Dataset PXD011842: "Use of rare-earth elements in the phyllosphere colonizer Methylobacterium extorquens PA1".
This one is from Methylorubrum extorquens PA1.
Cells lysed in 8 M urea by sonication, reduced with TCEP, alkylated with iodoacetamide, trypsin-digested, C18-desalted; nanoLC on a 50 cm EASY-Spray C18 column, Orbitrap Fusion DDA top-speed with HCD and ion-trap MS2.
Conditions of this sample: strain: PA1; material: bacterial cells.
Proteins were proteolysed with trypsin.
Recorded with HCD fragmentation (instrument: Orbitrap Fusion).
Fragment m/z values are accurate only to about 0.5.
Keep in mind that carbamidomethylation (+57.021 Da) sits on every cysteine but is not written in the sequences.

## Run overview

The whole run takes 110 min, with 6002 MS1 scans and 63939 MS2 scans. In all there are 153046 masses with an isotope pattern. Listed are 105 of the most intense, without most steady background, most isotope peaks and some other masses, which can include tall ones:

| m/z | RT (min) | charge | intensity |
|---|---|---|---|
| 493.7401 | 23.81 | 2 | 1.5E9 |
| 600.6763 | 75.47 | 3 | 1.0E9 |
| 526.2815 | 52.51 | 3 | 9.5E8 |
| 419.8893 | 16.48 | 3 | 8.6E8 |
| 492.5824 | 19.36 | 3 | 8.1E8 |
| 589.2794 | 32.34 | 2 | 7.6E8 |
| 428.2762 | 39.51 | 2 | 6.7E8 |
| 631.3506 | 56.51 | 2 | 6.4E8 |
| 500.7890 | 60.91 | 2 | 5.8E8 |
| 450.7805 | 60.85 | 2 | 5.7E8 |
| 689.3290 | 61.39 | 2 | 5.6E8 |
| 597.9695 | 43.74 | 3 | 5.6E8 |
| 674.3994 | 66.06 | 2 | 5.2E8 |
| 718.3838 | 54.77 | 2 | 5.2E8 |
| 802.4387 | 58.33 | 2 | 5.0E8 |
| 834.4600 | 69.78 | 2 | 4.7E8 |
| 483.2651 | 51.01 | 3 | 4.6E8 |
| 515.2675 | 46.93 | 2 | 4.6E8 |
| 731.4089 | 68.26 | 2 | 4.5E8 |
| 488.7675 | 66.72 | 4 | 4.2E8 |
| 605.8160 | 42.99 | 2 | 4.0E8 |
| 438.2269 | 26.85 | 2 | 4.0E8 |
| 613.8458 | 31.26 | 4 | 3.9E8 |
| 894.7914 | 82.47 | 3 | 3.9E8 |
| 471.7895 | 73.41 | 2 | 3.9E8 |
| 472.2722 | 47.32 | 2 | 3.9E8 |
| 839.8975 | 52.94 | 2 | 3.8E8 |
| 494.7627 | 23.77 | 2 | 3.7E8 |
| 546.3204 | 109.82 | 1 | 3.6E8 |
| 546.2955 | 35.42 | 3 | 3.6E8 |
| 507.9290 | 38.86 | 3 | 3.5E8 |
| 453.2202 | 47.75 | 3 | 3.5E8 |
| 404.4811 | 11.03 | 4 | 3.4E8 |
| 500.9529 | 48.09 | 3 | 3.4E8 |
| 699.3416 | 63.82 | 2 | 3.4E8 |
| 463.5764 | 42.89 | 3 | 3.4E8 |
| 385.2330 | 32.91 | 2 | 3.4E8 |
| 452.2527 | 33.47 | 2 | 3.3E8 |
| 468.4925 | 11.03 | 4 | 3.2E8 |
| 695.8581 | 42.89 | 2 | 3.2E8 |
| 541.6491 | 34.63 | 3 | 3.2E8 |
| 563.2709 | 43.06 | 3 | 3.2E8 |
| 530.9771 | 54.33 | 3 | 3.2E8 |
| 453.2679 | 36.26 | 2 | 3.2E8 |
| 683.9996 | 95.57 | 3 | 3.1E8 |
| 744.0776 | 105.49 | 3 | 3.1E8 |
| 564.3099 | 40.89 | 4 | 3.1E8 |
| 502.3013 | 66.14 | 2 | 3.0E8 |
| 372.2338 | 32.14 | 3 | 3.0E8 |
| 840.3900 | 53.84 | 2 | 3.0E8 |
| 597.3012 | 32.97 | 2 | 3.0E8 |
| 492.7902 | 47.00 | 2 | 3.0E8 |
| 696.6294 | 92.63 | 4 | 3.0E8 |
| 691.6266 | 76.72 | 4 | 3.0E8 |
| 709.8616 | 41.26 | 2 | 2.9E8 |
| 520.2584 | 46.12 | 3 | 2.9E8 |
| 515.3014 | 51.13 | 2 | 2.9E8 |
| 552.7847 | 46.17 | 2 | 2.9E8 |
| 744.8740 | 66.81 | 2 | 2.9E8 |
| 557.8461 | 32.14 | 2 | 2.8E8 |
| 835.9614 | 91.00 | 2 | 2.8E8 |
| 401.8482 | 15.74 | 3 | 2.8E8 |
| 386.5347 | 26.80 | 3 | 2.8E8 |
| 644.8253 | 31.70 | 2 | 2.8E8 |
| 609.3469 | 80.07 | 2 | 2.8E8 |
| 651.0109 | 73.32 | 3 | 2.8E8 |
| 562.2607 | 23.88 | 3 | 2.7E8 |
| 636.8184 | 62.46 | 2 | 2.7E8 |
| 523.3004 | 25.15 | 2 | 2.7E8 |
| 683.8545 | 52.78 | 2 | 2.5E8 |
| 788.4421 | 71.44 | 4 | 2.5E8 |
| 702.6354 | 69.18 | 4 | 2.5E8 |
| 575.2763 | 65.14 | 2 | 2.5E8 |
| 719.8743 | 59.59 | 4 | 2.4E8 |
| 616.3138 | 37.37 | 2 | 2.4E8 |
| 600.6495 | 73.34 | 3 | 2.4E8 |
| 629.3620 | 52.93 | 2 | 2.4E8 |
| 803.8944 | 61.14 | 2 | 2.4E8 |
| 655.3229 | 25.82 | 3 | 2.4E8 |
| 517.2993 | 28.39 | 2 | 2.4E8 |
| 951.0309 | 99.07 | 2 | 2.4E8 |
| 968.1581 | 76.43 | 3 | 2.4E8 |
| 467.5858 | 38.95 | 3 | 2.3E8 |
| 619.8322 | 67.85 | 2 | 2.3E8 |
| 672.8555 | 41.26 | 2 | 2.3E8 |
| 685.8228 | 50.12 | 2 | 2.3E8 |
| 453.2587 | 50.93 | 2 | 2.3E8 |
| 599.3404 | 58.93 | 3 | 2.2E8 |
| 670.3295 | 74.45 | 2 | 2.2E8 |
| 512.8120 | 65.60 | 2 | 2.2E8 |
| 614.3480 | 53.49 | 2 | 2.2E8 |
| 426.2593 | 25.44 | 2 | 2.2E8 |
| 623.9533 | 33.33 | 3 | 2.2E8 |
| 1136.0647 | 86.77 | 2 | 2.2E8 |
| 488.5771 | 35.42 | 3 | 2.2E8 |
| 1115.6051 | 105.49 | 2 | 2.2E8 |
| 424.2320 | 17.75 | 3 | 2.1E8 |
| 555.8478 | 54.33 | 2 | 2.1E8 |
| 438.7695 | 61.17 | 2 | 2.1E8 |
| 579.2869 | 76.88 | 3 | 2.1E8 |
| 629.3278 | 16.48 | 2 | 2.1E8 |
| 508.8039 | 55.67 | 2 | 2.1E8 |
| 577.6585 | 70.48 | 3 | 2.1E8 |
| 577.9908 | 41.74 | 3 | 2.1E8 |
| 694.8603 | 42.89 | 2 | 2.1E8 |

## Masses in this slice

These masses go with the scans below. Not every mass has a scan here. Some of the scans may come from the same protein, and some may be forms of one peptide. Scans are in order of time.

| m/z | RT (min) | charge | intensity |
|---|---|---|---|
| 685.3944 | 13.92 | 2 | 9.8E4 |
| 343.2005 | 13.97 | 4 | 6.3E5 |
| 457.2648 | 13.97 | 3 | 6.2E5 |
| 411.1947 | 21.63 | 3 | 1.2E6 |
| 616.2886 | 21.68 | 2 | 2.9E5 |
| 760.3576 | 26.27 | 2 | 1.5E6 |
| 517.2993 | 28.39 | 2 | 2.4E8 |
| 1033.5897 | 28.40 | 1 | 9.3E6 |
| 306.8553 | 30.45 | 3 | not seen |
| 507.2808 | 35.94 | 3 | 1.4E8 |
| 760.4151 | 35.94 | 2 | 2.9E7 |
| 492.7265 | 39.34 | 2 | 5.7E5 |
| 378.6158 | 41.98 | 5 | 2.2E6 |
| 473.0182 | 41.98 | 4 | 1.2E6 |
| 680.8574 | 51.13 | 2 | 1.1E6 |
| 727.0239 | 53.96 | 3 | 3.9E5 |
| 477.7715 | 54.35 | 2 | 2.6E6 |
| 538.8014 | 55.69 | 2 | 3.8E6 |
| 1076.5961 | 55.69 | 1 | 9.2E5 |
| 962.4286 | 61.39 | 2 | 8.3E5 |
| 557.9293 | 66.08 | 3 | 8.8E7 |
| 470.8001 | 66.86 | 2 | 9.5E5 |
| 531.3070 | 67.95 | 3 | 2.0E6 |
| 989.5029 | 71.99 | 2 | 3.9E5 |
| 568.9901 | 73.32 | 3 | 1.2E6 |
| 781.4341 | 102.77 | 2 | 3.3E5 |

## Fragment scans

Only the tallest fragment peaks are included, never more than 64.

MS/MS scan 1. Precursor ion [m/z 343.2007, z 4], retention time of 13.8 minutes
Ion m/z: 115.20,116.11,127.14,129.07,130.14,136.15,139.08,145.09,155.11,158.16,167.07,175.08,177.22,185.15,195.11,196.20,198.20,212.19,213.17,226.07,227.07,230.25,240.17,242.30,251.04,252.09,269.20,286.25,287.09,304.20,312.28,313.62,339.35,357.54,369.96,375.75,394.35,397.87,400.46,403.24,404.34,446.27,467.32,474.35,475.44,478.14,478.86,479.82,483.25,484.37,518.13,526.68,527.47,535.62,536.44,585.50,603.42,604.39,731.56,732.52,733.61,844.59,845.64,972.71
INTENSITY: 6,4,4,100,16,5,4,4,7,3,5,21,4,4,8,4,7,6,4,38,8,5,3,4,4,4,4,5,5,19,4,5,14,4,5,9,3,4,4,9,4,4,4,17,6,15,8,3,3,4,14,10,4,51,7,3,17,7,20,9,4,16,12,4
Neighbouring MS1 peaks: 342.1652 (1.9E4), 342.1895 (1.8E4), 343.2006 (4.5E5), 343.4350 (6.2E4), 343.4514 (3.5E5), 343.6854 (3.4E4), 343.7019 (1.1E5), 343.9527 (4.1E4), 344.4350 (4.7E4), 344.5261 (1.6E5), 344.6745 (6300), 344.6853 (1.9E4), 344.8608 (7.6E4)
Peak assignments: 175.08 y1 | 304.20 y2 | 403.24 y3 | 474.35 y4 | 603.42 y5 | 731.56 y6 | 844.59 y7 | 972.71 y8 | 535.62 y9²⁺ | 484.37 b9²⁺ | 158.16 y1-NH3 | 286.25 y2-H2O | 478.14 y8-H2O²⁺ | 145.09 a2 | 404.34 y3 isotope | 475.44 y4 isotope | 604.39 y5 isotope | 732.52 y6 isotope
Ranked matches:
1) ATKPQIKEAVER, probability 0.99
Protein: Large ribosomal subunit protein uL23 (rplW, A9W4Q3, Methylorubrum extorquens)

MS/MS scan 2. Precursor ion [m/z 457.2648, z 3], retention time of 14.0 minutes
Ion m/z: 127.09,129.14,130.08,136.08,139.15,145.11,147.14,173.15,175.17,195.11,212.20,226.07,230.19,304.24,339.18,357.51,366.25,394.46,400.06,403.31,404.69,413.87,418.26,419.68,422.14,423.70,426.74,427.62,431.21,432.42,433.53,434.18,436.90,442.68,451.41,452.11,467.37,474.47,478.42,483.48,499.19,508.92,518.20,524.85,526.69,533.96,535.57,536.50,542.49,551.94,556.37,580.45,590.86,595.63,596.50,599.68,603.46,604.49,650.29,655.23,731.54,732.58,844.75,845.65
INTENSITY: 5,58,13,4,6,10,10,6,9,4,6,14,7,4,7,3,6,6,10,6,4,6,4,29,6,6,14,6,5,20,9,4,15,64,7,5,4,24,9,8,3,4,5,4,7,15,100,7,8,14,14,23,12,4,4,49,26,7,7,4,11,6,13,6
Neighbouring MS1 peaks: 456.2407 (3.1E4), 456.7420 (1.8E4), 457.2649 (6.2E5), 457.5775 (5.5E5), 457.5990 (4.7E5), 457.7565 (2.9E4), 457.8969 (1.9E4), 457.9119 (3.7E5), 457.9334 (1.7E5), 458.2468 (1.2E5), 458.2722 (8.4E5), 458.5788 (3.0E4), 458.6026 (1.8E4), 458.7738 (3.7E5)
The same neutral mass as scan 1, at another charge and at about the same time. The peaks in common include that scan's y1, y2, y3, y4, y5, y6, y7 and y9²⁺.
Peak assignments: 175.17 y1 | 304.24 y2 | 403.31 y3 | 474.47 y4 | 603.46 y5 | 731.54 y6 | 844.75 y7 | 535.57 y9²⁺ | 599.68 y10²⁺ | 173.15 b2 | 533.96 b10²⁺ | 145.11 a2 | 604.49 y5 isotope | 732.58 y6 isotope | 845.65 y7 isotope
Ranked matches:
1) ATKPQIKEAVER, probability 0.99
Protein: Large ribosomal subunit protein uL23 (rplW, A9W4Q3, Methylorubrum extorquens)

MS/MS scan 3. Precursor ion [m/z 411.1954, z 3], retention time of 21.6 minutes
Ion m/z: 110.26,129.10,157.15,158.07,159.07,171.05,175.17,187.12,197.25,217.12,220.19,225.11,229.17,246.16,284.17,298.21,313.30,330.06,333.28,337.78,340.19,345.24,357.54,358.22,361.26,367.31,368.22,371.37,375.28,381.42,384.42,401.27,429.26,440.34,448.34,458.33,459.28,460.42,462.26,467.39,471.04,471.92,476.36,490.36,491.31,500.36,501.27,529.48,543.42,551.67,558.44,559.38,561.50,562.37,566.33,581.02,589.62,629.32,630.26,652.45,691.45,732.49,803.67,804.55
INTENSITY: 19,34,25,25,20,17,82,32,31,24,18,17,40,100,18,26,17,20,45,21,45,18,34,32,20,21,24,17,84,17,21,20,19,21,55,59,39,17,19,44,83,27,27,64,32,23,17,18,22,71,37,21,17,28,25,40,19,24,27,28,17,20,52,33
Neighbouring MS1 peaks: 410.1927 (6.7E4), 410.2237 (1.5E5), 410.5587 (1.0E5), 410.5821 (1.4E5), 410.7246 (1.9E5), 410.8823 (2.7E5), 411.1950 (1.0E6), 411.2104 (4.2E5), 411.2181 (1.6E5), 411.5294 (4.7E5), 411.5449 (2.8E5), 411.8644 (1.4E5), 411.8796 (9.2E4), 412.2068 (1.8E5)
Peak assignments: 175.17 y1 | 246.16 y2 | 375.28 y3 | 490.36 y4 | 732.49 y6 | 471.04 y8²⁺ | 581.02 y10²⁺ | 129.10 b2 | 500.36 b5 | 629.32 b6 | 529.48 b10²⁺ | 157.15 y1-H2O | 401.27 a4 | 429.26 b4 or b8²⁺ | 110.26 imm H
Ranked matches:
1) AGYHAEIDEAR, probability 0.99
Protein: DNA mismatch repair protein MutS (mutS, A0A2N9AK78, Methylorubrum extorquens)

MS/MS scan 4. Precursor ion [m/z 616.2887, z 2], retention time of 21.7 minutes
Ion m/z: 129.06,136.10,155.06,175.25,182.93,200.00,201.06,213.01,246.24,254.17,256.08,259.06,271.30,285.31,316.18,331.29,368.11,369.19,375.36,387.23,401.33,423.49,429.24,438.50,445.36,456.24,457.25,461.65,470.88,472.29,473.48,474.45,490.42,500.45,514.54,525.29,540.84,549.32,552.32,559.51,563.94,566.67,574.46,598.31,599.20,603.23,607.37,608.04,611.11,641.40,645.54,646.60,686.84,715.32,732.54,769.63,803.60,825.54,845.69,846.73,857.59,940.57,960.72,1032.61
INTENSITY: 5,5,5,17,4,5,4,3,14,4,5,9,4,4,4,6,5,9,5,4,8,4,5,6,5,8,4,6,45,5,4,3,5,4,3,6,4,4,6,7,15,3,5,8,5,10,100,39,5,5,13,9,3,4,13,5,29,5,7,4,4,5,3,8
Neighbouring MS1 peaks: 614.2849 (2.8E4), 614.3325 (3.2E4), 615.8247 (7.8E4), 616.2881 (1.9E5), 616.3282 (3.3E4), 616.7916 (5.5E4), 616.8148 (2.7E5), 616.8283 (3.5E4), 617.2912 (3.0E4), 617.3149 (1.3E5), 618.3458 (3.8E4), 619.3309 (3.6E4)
Same neutral mass as scan 3, in a different charge state and at about the same time. Recurring here: that scan's b2, b5, y1, y2, y3, y4, y6 and y8²⁺.
Peak assignments: 175.25 y1 | 246.24 y2 | 375.36 y3 | 490.42 y4 | 603.23 y5 | 732.54 y6 | 803.60 y7 | 940.57 y8 | 470.88 y8²⁺ | 129.06 b2 | 429.24 b4 | 500.45 b5 | 857.59 b8 | 401.33 a4 | 607.37 precursor-H2O²⁺ | 136.10 imm Y
Ranked matches:
1) AGYHAEIDEAR, probability 0.99
Protein: DNA mismatch repair protein MutS (mutS, A0A2N9AK78, Methylorubrum extorquens)

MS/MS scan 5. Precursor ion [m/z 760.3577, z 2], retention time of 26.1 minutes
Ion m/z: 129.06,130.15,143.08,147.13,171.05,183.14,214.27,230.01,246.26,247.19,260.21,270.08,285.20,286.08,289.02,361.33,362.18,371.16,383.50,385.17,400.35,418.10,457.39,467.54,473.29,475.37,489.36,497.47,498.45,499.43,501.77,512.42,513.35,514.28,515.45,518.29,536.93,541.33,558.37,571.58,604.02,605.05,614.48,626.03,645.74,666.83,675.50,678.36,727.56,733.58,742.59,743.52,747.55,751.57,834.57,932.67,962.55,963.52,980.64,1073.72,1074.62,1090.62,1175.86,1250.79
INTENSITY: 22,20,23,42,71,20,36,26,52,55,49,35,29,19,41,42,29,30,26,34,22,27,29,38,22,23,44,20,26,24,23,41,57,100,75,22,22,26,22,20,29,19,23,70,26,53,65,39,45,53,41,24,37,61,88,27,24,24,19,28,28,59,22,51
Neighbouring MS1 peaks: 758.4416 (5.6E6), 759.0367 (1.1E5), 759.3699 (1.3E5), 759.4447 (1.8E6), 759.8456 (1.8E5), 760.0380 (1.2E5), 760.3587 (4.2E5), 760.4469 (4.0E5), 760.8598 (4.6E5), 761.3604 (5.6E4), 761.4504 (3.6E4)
Peak assignments: 147.13 y1 | 489.36 y5 | 733.58 y7 | 834.57 y8 | 962.55 y9 | 1090.62 y10 | 1250.79 y11 | 626.03 y11²⁺ | 675.50 y12²⁺ | 171.05 b2 | 270.08 b3 | 558.37 b5 | 129.06 y1-H2O | 400.35 y4-H2O | 541.33 b5-NH3 | 143.08 a2 | 1074.62 a10 | 418.10 y8²⁺ or y4 | 751.57 precursor-H2O²⁺
Ranked matches:
1) VAVCQQTEDAAEAK, probability 0.98
Protein: DNA mismatch repair protein MutS (mutS, A0A2N9AK78, Methylorubrum extorquens)

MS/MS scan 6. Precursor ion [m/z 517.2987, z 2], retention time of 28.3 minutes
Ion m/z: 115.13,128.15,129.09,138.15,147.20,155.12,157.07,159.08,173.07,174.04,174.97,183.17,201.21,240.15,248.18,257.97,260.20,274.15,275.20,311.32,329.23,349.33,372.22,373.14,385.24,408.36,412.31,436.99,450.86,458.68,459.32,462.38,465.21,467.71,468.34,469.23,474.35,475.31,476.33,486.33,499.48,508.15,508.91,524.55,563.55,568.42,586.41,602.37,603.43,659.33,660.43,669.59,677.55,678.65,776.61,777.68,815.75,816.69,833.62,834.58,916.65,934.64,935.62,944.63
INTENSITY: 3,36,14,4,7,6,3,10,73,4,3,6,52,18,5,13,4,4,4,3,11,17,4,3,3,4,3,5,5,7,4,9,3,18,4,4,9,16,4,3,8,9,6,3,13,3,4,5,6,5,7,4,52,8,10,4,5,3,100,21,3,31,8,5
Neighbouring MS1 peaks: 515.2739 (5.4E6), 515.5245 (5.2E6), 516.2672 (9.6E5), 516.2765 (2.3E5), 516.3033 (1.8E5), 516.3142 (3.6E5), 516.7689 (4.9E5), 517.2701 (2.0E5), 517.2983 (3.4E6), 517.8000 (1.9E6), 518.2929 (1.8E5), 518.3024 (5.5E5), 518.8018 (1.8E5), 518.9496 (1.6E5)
Peak assignments: 147.20 y1 | 248.18 y2 | 349.33 y3 | 462.38 y4 | 563.55 y5 | 677.55 y6 | 776.61 y7 | 833.62 y8 | 934.64 y9 | 201.21 b2 | 660.43 y6-NH3 | 916.65 y9-H2O | 183.17 b2-H2O | 240.15 b3-H2O | 173.07 a2 | 329.23 a4 | 678.65 y6 isotope | 777.68 y7 isotope | 834.58 y8 isotope | 935.62 y9 isotope
Ranked matches:
1) VTGVNTLTTK, probability 0.99
Protein: Large ribosomal subunit protein uL23 (rplW, A9W4Q3, Methylorubrum extorquens)

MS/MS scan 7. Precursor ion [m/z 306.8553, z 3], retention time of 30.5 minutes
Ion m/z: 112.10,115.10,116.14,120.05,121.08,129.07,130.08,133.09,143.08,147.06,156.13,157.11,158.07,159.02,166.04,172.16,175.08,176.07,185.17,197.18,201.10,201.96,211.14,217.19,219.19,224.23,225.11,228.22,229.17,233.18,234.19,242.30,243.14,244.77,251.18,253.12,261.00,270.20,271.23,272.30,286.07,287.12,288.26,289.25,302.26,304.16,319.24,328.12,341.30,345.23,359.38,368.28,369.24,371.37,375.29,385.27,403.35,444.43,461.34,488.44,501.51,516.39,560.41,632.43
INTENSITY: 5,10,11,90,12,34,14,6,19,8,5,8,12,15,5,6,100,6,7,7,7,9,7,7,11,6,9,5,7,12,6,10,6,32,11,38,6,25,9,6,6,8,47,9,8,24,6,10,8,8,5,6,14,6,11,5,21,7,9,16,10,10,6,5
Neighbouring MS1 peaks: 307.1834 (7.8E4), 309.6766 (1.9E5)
Peak assignments: 175.08 y1 | 304.16 y2 | 270.20 b2 | 369.24 b3 | 185.17 b3²⁺ | 516.39 b4 | 157.11 y1-H2O | 158.07 y1-NH3 | 287.12 y2-NH3 | 253.12 b2-NH3 | 341.30 a3 | 403.35 y6²⁺ or y3 | 120.05 imm F
Ranked matches:
1) IRVFVER, probability 0.80
Protein: XdhC family protein (KEC54_06030, A0A1P8QJM6, Methylorubrum extorquens), if the peptide is right

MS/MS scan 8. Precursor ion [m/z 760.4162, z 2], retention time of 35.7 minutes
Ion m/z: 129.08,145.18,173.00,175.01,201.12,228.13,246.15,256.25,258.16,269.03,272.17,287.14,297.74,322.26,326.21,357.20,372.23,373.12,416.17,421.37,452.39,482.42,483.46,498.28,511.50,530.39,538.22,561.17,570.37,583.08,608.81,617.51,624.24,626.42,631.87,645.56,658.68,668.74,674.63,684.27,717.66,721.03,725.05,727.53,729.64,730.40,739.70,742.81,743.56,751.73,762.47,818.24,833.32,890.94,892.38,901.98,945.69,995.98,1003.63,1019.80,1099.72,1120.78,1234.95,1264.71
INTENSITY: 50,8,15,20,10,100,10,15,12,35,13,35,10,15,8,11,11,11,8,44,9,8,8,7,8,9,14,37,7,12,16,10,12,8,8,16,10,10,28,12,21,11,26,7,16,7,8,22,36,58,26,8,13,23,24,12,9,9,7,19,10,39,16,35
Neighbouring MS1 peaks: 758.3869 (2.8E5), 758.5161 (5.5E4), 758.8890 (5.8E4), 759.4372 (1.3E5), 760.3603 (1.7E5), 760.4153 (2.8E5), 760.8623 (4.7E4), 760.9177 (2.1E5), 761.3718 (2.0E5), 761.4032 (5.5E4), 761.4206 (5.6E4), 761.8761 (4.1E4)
Peak assignments: 175.01 y1 | 322.26 y2 | 421.37 y3 | 762.47 y6 | 1019.80 y8 | 1120.78 y9 | 561.17 y9²⁺ | 617.51 y10²⁺ | 674.63 y11²⁺ | 725.05 y12²⁺ | 173.00 b2 | 287.14 b3 | 1099.72 b10 | 269.03 b3-H2O | 483.46 b5-H2O | 145.18 a2 | 372.23 a4 | 751.73 precursor-H2O²⁺
Ranked matches:
1) ATNLTEQNKVVFR, probability 0.99
Protein: Large ribosomal subunit protein uL23 (rplW, A9W4Q3, Methylorubrum extorquens)

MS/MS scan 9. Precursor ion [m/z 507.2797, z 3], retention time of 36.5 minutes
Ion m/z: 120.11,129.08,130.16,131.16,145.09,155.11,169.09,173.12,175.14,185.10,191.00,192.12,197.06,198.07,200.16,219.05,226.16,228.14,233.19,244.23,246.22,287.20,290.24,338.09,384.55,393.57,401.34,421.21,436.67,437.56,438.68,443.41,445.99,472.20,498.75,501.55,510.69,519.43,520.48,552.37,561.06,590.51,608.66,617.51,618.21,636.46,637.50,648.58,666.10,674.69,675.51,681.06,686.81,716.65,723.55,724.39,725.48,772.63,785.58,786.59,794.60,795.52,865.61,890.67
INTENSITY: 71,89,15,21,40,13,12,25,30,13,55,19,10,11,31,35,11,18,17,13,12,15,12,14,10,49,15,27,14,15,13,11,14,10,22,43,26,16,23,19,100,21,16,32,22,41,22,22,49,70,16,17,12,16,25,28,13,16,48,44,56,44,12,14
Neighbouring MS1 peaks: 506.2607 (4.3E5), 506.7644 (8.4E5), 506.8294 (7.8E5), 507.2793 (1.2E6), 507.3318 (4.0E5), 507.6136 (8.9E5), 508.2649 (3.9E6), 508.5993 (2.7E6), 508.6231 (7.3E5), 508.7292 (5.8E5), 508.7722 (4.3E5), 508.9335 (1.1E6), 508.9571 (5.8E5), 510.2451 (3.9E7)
Same neutral mass as scan 8, at another charge. Shared peaks include that scan's b2, b3, y1, y3, y9²⁺, y10²⁺ and y11²⁺.
Peak assignments: 175.14 y1 | 421.21 y3 | 520.48 y4 | 648.58 y5 | 890.67 y7 | 445.99 y7²⁺ | 510.69 y8²⁺ | 561.06 y9²⁺ | 617.51 y10²⁺ | 674.69 y11²⁺ | 173.12 b2 | 287.20 b3 | 155.11 b2-H2O | 145.09 a2 | 120.11 imm F
Ranked matches:
1) ATNLTEQNKVVFR, probability 0.99
Protein: Large ribosomal subunit protein uL23 (rplW, A9W4Q3, Methylorubrum extorquens)

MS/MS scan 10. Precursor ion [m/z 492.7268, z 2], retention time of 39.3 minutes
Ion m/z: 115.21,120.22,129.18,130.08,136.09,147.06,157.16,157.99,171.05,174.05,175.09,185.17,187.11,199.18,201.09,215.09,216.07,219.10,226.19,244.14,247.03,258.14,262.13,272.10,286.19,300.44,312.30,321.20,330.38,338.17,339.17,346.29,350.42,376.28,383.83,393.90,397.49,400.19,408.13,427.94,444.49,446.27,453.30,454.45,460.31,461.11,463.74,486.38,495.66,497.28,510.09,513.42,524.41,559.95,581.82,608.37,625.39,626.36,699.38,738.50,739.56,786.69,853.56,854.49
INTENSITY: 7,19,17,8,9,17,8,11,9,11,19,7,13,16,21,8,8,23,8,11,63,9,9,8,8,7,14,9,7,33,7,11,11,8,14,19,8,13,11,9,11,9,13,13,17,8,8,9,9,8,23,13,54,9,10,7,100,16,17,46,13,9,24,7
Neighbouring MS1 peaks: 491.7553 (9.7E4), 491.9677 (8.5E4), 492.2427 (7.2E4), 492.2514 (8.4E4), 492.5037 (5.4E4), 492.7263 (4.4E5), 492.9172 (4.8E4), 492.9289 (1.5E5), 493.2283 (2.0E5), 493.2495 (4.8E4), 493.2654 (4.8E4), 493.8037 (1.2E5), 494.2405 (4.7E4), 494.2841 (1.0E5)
Peak assignments: 175.09 y1 | 338.17 y2 | 524.41 y4 | 625.39 y5 | 738.50 y6 | 853.56 y7 | 247.03 b2 | 157.16 y1-H2O | 321.20 y2-NH3 | 608.37 y5-NH3 | 219.10 a2 | 136.09 imm Y | 626.36 y5 isotope | 739.56 y6 isotope | 854.49 y7 isotope
Ranked matches:
1) MDITGEYR, probability 0.99
Protein: Putative carbon monoxide dehydrogenase accessory protein CoxG (TK0001_4827, A0A2N9AVS7, Methylorubrum extorquens)

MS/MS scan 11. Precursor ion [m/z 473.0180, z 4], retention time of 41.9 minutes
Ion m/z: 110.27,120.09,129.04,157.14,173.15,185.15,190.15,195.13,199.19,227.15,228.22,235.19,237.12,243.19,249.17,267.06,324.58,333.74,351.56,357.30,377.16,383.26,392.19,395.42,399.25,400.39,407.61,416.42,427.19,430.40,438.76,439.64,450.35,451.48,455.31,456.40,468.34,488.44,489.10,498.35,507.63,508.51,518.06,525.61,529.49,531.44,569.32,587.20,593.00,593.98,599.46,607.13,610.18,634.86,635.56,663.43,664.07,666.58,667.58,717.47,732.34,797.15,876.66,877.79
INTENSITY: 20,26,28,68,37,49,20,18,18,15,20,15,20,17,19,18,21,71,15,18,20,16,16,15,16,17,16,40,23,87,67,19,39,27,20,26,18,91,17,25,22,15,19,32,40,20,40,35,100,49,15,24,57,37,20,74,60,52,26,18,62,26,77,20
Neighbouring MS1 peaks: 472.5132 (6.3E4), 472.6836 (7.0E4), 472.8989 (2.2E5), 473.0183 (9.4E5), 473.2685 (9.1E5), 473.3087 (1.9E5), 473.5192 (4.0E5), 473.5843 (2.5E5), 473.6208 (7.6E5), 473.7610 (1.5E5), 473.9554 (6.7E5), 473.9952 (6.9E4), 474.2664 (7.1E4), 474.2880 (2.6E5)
Peak assignments: 416.42 y4 | 529.49 y5 | 666.58 y6 | 876.66 y8 | 634.86 y12²⁺ | 663.43 y13²⁺ | 732.34 y14²⁺ | 488.44 y14³⁺ | 569.32 y16³⁺ | 593.00 y17³⁺ | 185.15 b2 | 507.63 y9²⁺ or b10²⁺ | 110.27 imm H | 667.58 y6 isotope | 877.79 y8 isotope
Ranked matches:
1) IALEHGPSAHPLHLGLAR, probability 0.99
Protein: FAD-dependent monooxygenase (KEC54_11900, A0AAX3WNW0, Methylorubrum extorquens)

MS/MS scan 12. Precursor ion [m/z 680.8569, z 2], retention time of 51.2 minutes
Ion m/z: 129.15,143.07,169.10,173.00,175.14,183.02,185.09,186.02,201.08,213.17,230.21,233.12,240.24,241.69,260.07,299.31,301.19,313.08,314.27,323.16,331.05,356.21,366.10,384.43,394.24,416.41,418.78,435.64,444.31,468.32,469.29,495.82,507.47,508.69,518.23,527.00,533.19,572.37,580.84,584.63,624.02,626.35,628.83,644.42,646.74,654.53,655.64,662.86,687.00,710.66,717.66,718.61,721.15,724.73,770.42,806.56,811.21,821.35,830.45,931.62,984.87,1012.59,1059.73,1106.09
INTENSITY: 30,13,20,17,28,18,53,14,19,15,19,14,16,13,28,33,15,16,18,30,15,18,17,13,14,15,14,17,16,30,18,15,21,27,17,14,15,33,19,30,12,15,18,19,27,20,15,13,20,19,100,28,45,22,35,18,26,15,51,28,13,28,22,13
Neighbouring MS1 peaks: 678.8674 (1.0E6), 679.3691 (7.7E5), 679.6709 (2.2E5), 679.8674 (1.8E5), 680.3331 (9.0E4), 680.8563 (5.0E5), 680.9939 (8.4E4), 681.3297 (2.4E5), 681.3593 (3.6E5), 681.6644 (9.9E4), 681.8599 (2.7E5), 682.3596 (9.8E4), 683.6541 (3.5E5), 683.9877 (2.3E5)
Peak assignments: 175.14 y1 | 533.19 y5 | 717.66 y7 | 830.45 y8 | 931.62 y9 | 1059.73 y11 | 201.08 b2 | 644.42 b7 | 626.35 b7-H2O | 718.61 y7 isotope
Ranked matches:
1) EATGATLAIDAATR, probability 0.99
Protein: DNA mismatch repair protein MutS (mutS, A0A2N9AK78, Methylorubrum extorquens)

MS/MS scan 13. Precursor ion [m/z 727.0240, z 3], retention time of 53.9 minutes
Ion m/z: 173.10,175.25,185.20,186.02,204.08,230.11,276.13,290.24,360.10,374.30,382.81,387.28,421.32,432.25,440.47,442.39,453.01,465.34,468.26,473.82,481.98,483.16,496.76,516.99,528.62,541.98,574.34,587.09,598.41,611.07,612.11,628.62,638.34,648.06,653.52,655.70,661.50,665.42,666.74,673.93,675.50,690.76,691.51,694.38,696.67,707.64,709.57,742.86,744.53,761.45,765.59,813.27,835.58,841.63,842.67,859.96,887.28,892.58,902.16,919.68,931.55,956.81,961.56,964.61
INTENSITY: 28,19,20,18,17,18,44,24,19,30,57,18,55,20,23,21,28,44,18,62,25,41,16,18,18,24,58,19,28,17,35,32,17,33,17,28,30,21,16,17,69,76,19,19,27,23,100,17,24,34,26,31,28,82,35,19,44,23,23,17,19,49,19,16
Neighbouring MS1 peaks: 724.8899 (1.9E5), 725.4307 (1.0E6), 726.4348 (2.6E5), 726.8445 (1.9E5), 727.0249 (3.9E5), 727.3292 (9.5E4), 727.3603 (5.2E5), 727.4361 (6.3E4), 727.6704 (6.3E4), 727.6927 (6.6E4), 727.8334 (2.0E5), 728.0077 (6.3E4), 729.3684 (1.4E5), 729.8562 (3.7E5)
Peak assignments: 175.25 y1 | 374.30 y4 | 574.34 y6 | 744.53 y8 | 841.63 y9 | 421.32 y9²⁺ | 956.81 y10 | 465.34 b5 | 382.81 b8²⁺ | 432.25 b9²⁺ | 964.61 b10 | 483.16 b10²⁺ | 842.67 y9 isotope
Ranked matches:
1) QAHGAALDVTVCDPGLEAGAAR, probability 0.99
Protein: FAD-dependent monooxygenase (KEC54_11900, A0AAX3WNW0, Methylorubrum extorquens)

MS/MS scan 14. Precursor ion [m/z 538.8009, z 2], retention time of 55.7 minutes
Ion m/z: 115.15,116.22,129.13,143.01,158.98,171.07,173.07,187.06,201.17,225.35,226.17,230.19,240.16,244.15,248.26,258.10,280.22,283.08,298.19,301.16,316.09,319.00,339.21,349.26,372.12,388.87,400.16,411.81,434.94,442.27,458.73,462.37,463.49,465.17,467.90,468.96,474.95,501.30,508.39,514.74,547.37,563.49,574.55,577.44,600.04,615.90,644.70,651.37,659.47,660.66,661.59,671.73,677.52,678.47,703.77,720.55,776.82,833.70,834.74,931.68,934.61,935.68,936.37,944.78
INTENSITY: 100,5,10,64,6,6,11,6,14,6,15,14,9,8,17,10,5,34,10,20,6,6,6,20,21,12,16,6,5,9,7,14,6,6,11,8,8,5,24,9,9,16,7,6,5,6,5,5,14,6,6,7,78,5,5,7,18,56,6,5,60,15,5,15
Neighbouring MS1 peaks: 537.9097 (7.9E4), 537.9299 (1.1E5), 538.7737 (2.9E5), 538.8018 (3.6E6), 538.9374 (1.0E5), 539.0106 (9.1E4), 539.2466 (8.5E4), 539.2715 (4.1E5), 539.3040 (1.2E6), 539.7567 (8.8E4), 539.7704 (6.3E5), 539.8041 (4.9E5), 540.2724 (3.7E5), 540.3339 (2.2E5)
Compared with scan 6, this peptide measures about 43.00 Da heavier. The peaks in common include scan 6's y2, y3, y4, y5, y6, y8 and y9. Shifted by that mass: scan 6's b2 to 244.15.
Peak assignments: 248.26 y2 | 349.26 y3 | 462.37 y4 | 563.49 y5 | 677.52 y6 | 388.87 y7²⁺ | 833.70 y8 | 934.61 y9 | 467.90 y9²⁺ | 143.01 b1 | 244.15 b2 | 301.16 b3 | 400.16 b4 | 129.13 y1-H2O | 230.19 y2-H2O | 659.47 y6-H2O | 226.17 b2-H2O | 283.08 b3-H2O | 115.15 a1 | 660.66 y6-H2O isotope | 678.47 y6 isotope | 834.74 y8 isotope | 935.68 y9 isotope
Ranked matches:
1) [+43.0058]-VTGVNTLTTK, probability 0.90
Protein: Large ribosomal subunit protein uL23 (rplW, A9W4Q3, Methylorubrum extorquens)

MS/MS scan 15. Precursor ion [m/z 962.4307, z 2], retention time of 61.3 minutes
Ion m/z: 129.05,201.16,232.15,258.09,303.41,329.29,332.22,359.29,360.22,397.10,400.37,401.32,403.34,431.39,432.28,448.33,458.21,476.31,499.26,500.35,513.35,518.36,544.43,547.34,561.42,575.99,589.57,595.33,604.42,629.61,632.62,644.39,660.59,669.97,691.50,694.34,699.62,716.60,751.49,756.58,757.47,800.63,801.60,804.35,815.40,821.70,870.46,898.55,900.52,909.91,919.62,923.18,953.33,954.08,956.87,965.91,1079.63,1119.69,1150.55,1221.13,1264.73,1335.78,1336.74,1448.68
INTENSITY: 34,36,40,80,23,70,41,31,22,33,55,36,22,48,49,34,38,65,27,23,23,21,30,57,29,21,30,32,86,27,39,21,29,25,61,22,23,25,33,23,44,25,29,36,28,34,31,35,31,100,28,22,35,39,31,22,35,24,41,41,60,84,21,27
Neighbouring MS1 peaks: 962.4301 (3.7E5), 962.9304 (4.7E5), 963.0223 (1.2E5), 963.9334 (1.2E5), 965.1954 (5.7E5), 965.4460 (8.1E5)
Peak assignments: 232.15 y2 | 303.41 y3 | 432.28 y4 | 547.34 y5 | 604.42 y6 | 691.50 y7 | 804.35 y8 | 919.62 y9 | 1079.63 y10 | 1150.55 y11 | 575.99 y11²⁺ | 1264.73 y12 | 1335.78 y13 | 1448.68 y14 | 898.55 y17²⁺ | 129.05 b2 | 258.09 b3 | 329.29 b4 | 476.31 b5 | 589.57 b6 | 660.59 b7 | 458.21 b5-H2O | 756.58 b8-H2O | 757.47 b8-NH3 | 561.42 a6 | 953.33 precursor-H2O²⁺ | 1336.74 y13 isotope
Ranked matches:
1) AGEAFIANACDLSGDEAGR, probability 0.99
Protein: DNA mismatch repair protein MutS (mutS, A0A2N9AK78, Methylorubrum extorquens)

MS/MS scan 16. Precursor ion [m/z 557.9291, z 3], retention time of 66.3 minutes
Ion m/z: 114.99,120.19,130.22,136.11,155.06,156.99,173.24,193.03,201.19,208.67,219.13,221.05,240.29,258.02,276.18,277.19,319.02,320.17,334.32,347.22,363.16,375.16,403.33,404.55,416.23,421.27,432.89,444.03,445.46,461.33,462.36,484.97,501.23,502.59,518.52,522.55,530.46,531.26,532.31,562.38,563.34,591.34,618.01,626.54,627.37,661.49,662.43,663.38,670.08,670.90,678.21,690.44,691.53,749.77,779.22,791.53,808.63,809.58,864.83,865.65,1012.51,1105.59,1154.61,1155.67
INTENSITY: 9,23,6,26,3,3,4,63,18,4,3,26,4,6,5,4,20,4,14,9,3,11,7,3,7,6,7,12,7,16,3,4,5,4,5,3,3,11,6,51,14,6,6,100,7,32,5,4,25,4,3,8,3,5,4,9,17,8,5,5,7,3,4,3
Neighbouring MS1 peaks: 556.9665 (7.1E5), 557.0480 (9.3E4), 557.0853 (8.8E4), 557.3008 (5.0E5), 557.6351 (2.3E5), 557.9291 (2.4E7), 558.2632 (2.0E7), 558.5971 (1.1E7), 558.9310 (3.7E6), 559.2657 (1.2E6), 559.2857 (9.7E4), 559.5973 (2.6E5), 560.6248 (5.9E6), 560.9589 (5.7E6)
Peak assignments: none made
Ranked matches: unassigned

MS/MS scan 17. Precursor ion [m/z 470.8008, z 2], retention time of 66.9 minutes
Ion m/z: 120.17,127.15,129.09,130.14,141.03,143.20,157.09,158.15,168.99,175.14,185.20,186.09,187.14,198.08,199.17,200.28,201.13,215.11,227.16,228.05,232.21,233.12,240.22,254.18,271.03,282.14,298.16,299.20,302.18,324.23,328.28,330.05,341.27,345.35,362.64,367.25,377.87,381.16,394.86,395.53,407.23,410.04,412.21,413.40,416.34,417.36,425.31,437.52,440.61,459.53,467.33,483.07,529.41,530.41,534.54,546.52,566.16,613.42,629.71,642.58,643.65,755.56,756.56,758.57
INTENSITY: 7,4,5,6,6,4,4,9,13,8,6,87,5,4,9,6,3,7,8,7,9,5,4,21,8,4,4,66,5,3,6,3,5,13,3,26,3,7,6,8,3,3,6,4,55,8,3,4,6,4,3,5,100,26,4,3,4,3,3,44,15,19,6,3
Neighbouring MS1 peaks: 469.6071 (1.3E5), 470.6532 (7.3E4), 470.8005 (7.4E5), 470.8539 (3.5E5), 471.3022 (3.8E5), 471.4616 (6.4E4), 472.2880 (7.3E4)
Peak assignments: 175.14 y1 | 232.21 y2 | 345.35 y3 | 416.34 y4 | 529.41 y5 | 642.58 y6 | 755.56 y7 | 186.09 b2 | 299.20 b3 | 328.28 y3-NH3 | 168.99 b2-NH3 | 282.14 b3-NH3 | 158.15 a2 or y1-NH3 | 417.36 y4 isotope | 530.41 y5 isotope | 643.65 y6 isotope | 756.56 y7 isotope
Ranked matches:
1) ANLLLAIGR, probability 0.99
Protein: DNA mismatch repair protein MutS (mutS, A0A2N9AK78, Methylorubrum extorquens)

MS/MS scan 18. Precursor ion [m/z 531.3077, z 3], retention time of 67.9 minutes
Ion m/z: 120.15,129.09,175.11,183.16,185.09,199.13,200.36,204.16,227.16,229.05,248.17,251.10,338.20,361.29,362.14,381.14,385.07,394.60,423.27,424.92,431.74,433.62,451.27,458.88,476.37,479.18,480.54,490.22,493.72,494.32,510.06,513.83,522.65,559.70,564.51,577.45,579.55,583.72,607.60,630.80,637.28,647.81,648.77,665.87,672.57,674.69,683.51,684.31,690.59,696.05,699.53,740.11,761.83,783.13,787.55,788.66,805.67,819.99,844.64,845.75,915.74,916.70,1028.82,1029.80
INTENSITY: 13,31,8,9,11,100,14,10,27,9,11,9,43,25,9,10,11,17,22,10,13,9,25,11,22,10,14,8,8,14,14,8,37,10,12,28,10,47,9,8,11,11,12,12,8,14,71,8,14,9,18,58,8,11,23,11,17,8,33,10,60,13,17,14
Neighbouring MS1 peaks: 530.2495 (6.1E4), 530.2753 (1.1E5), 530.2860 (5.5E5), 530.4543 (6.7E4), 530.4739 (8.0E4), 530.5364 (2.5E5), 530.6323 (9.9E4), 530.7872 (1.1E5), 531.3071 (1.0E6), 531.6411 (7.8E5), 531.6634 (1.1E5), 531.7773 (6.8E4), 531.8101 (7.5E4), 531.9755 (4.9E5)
Peak assignments: 248.17 y2 | 361.29 y3 | 476.37 y4 | 577.45 y5 | 690.59 y6 | 787.55 y7 | 844.64 y8 | 915.74 y9 | 1028.82 y10 | 583.72 y11²⁺ | 683.51 y13²⁺ | 740.11 y14²⁺ | 227.16 b2 | 564.51 b5 | 805.67 b8 | 129.09 y1-H2O | 672.57 y6-H2O | 607.60 b12-H2O²⁺ | 199.13 a2 | 394.60 y7²⁺ or b8-H2O²⁺ | 788.66 y7 isotope | 845.75 y8 isotope | 916.70 y9 isotope | 1029.80 y10 isotope
Ranked matches:
1) LLAEHLAGPLTDLTK, probability 0.99
Protein: DNA mismatch repair protein MutS (mutS, A0A2N9AK78, Methylorubrum extorquens)

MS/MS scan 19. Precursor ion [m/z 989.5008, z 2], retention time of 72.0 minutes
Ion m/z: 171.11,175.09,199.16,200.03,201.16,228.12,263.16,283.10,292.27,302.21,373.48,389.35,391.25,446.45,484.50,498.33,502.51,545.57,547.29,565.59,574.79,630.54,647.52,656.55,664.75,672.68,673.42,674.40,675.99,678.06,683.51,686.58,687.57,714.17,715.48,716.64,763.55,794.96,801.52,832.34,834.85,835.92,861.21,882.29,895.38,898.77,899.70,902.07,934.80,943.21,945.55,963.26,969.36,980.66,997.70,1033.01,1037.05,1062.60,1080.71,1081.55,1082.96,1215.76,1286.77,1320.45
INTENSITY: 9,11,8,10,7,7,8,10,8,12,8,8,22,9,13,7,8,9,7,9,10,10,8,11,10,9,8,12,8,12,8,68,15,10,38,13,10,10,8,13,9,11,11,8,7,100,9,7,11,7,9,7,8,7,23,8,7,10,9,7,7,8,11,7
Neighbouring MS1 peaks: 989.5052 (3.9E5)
Peak assignments: 175.09 y1 | 389.35 y3 | 502.51 y4 | 686.58 y6 | 801.52 y7 | 898.77 y8 | 997.70 y9 | 1215.76 y11 | 1286.77 y12 | 263.16 b2 | 391.25 b3 | 763.55 b7 | 1080.71 b10 | 484.50 y4-H2O | 373.48 b3-H2O | 545.57 b5-H2O | 674.40 b6-H2O | 832.34 b8-H2O | 1062.60 b10-H2O | 687.57 y6 isotope | 899.70 y8 isotope | 1081.55 b10 isotope
Ranked matches:
1) VYQATEASMVPDPSLTIR, probability 0.99
Protein: UvrABC system protein A (KEC54_00845, A0AAX3WFX4, Methylorubrum extorquens)

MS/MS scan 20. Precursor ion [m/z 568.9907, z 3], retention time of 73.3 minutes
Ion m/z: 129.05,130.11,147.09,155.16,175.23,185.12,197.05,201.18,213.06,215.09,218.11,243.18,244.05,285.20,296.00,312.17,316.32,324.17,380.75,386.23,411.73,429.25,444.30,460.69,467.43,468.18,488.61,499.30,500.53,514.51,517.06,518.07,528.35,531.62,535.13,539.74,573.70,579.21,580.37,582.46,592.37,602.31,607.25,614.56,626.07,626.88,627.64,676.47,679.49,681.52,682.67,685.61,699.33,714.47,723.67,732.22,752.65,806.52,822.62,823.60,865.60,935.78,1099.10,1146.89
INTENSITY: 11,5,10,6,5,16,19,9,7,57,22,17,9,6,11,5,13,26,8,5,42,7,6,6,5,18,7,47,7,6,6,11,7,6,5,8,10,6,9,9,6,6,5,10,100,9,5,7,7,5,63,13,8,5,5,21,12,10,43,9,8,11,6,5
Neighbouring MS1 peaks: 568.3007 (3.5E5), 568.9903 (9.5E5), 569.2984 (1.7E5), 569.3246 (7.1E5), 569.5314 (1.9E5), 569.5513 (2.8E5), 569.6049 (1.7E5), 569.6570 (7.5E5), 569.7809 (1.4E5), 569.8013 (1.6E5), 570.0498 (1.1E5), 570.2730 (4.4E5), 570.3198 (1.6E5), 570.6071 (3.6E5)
Peak assignments: 147.09 y1 | 218.11 y2 | 499.30 y5 | 614.56 y6 | 685.61 y7 | 822.62 y8 | 411.73 y8²⁺ | 935.78 y9 | 468.18 y9²⁺ | 518.07 y10²⁺ | 582.46 y11²⁺ | 626.07 y12²⁺ | 682.67 y13²⁺ | 732.22 y14²⁺ | 243.18 b2 | 201.18 y2-NH3 | 324.17 b3-H2O | 752.65 b7-H2O | 865.60 b8-H2O | 215.09 a2 | 823.60 y8 isotope
Ranked matches:
1) EIVLSEVIHADPALAK, probability 0.99
Protein: DNA mismatch repair protein MutS (mutS, A0A2N9AK78, Methylorubrum extorquens)

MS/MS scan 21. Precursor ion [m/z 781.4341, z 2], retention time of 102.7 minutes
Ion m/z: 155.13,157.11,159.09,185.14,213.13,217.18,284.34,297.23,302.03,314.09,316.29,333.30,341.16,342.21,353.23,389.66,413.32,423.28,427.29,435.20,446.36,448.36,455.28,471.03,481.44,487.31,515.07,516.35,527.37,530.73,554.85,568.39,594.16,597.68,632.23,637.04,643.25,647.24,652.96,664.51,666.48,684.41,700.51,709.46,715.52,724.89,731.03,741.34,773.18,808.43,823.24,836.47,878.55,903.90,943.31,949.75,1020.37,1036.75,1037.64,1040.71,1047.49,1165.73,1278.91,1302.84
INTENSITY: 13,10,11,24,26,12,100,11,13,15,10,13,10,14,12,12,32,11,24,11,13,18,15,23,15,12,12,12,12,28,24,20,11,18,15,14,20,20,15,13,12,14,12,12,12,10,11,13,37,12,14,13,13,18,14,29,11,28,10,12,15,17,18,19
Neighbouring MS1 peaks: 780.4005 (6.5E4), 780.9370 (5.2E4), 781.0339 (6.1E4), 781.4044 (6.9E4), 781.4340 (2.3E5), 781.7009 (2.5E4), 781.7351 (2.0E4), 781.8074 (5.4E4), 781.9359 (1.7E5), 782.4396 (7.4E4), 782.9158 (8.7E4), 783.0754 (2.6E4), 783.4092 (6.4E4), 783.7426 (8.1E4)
Peak assignments: 333.30 y3 | 446.36 y4 | 878.55 y8 | 949.75 y9 | 1036.75 y10 | 1165.73 y11 | 1278.91 y12 | 213.13 b2 | 284.34 b3 | 684.41 b7 | 316.29 y3-NH3 | 185.14 a2 | 1037.64 y10 isotope
Ranked matches:
1) VLALESAVFDALSAR, probability 0.99
Protein: DNA mismatch repair protein MutS (mutS, A0A2N9AK78, Methylorubrum extorquens)

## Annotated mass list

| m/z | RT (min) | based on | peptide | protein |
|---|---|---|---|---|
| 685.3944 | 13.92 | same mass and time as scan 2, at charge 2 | ATKPQIKEAVER | rplW |
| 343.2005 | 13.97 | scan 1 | ATKPQIKEAVER | rplW |
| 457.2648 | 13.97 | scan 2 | ATKPQIKEAVER | rplW |
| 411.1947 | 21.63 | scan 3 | AGYHAEIDEAR | mutS |
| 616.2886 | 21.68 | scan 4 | AGYHAEIDEAR | mutS |
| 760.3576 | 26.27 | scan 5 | VAVCQQTEDAAEAK | mutS |
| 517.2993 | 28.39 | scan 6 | VTGVNTLTTK | rplW |
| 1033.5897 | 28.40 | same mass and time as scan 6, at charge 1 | VTGVNTLTTK | rplW |
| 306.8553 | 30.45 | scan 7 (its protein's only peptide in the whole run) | IRVFVER (uncertain) | XdhC family protein (A0A1P8QJM6), if the peptide is right (rests on one peptide) |
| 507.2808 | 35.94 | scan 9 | ATNLTEQNKVVFR | rplW |
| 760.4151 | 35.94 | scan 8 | ATNLTEQNKVVFR | rplW |
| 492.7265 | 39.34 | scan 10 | MDITGEYR | Putative carbon monoxide dehydrogenase accessory protein CoxG (A0A2N9AVS7) |
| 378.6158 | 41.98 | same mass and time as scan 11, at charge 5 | IALEHGPSAHPLHLGLAR | FAD-dependent monooxygenase (A0AAX3WNW0) |
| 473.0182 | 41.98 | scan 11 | IALEHGPSAHPLHLGLAR | FAD-dependent monooxygenase (A0AAX3WNW0) |
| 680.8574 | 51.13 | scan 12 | EATGATLAIDAATR | mutS |
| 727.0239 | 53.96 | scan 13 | QAHGAALDVTVCDPGLEAGAAR | FAD-dependent monooxygenase (A0AAX3WNW0) |
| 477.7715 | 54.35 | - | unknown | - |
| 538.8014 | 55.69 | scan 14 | [+43.0058]-VTGVNTLTTK | rplW |
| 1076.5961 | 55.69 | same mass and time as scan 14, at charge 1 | [+43.0058]-VTGVNTLTTK | rplW |
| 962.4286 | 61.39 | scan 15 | AGEAFIANACDLSGDEAGR | mutS |
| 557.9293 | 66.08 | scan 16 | unknown | - |
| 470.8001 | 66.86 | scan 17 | ANLLLAIGR | mutS |
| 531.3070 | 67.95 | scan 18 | LLAEHLAGPLTDLTK | mutS |
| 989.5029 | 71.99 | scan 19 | VYQATEASMVPDPSLTIR | UvrABC system protein A (A0AAX3WFX4) |
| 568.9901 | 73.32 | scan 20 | EIVLSEVIHADPALAK | mutS |
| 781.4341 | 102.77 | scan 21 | VLALESAVFDALSAR | mutS |

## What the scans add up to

- Scans 1, 2, 6, 8, 9 and 14: 3 peptides of Large ribosomal subunit protein uL23 (rplW, A9W4Q3, Methylorubrum extorquens). These scans cover residues 20-32, 37-48 and 54-63 of its 98 residues.
- Scans 3, 4, 5, 12, 15, 17, 18, 20 and 21: 8 peptides of DNA mismatch repair protein MutS (mutS, A0A2N9AK78, Methylorubrum extorquens). These scans cover residues 91-104, 136-144, 187-202, 275-288, 320-334, 447-457, 544-558 and 619-637 of its 897 residues.
- Scans 11 and 13: 2 peptides of FAD-dependent monooxygenase (KEC54_11900, A0AAX3WNW0, Methylorubrum extorquens). These scans cover residues 36-57 and 281-298 of its 426 residues.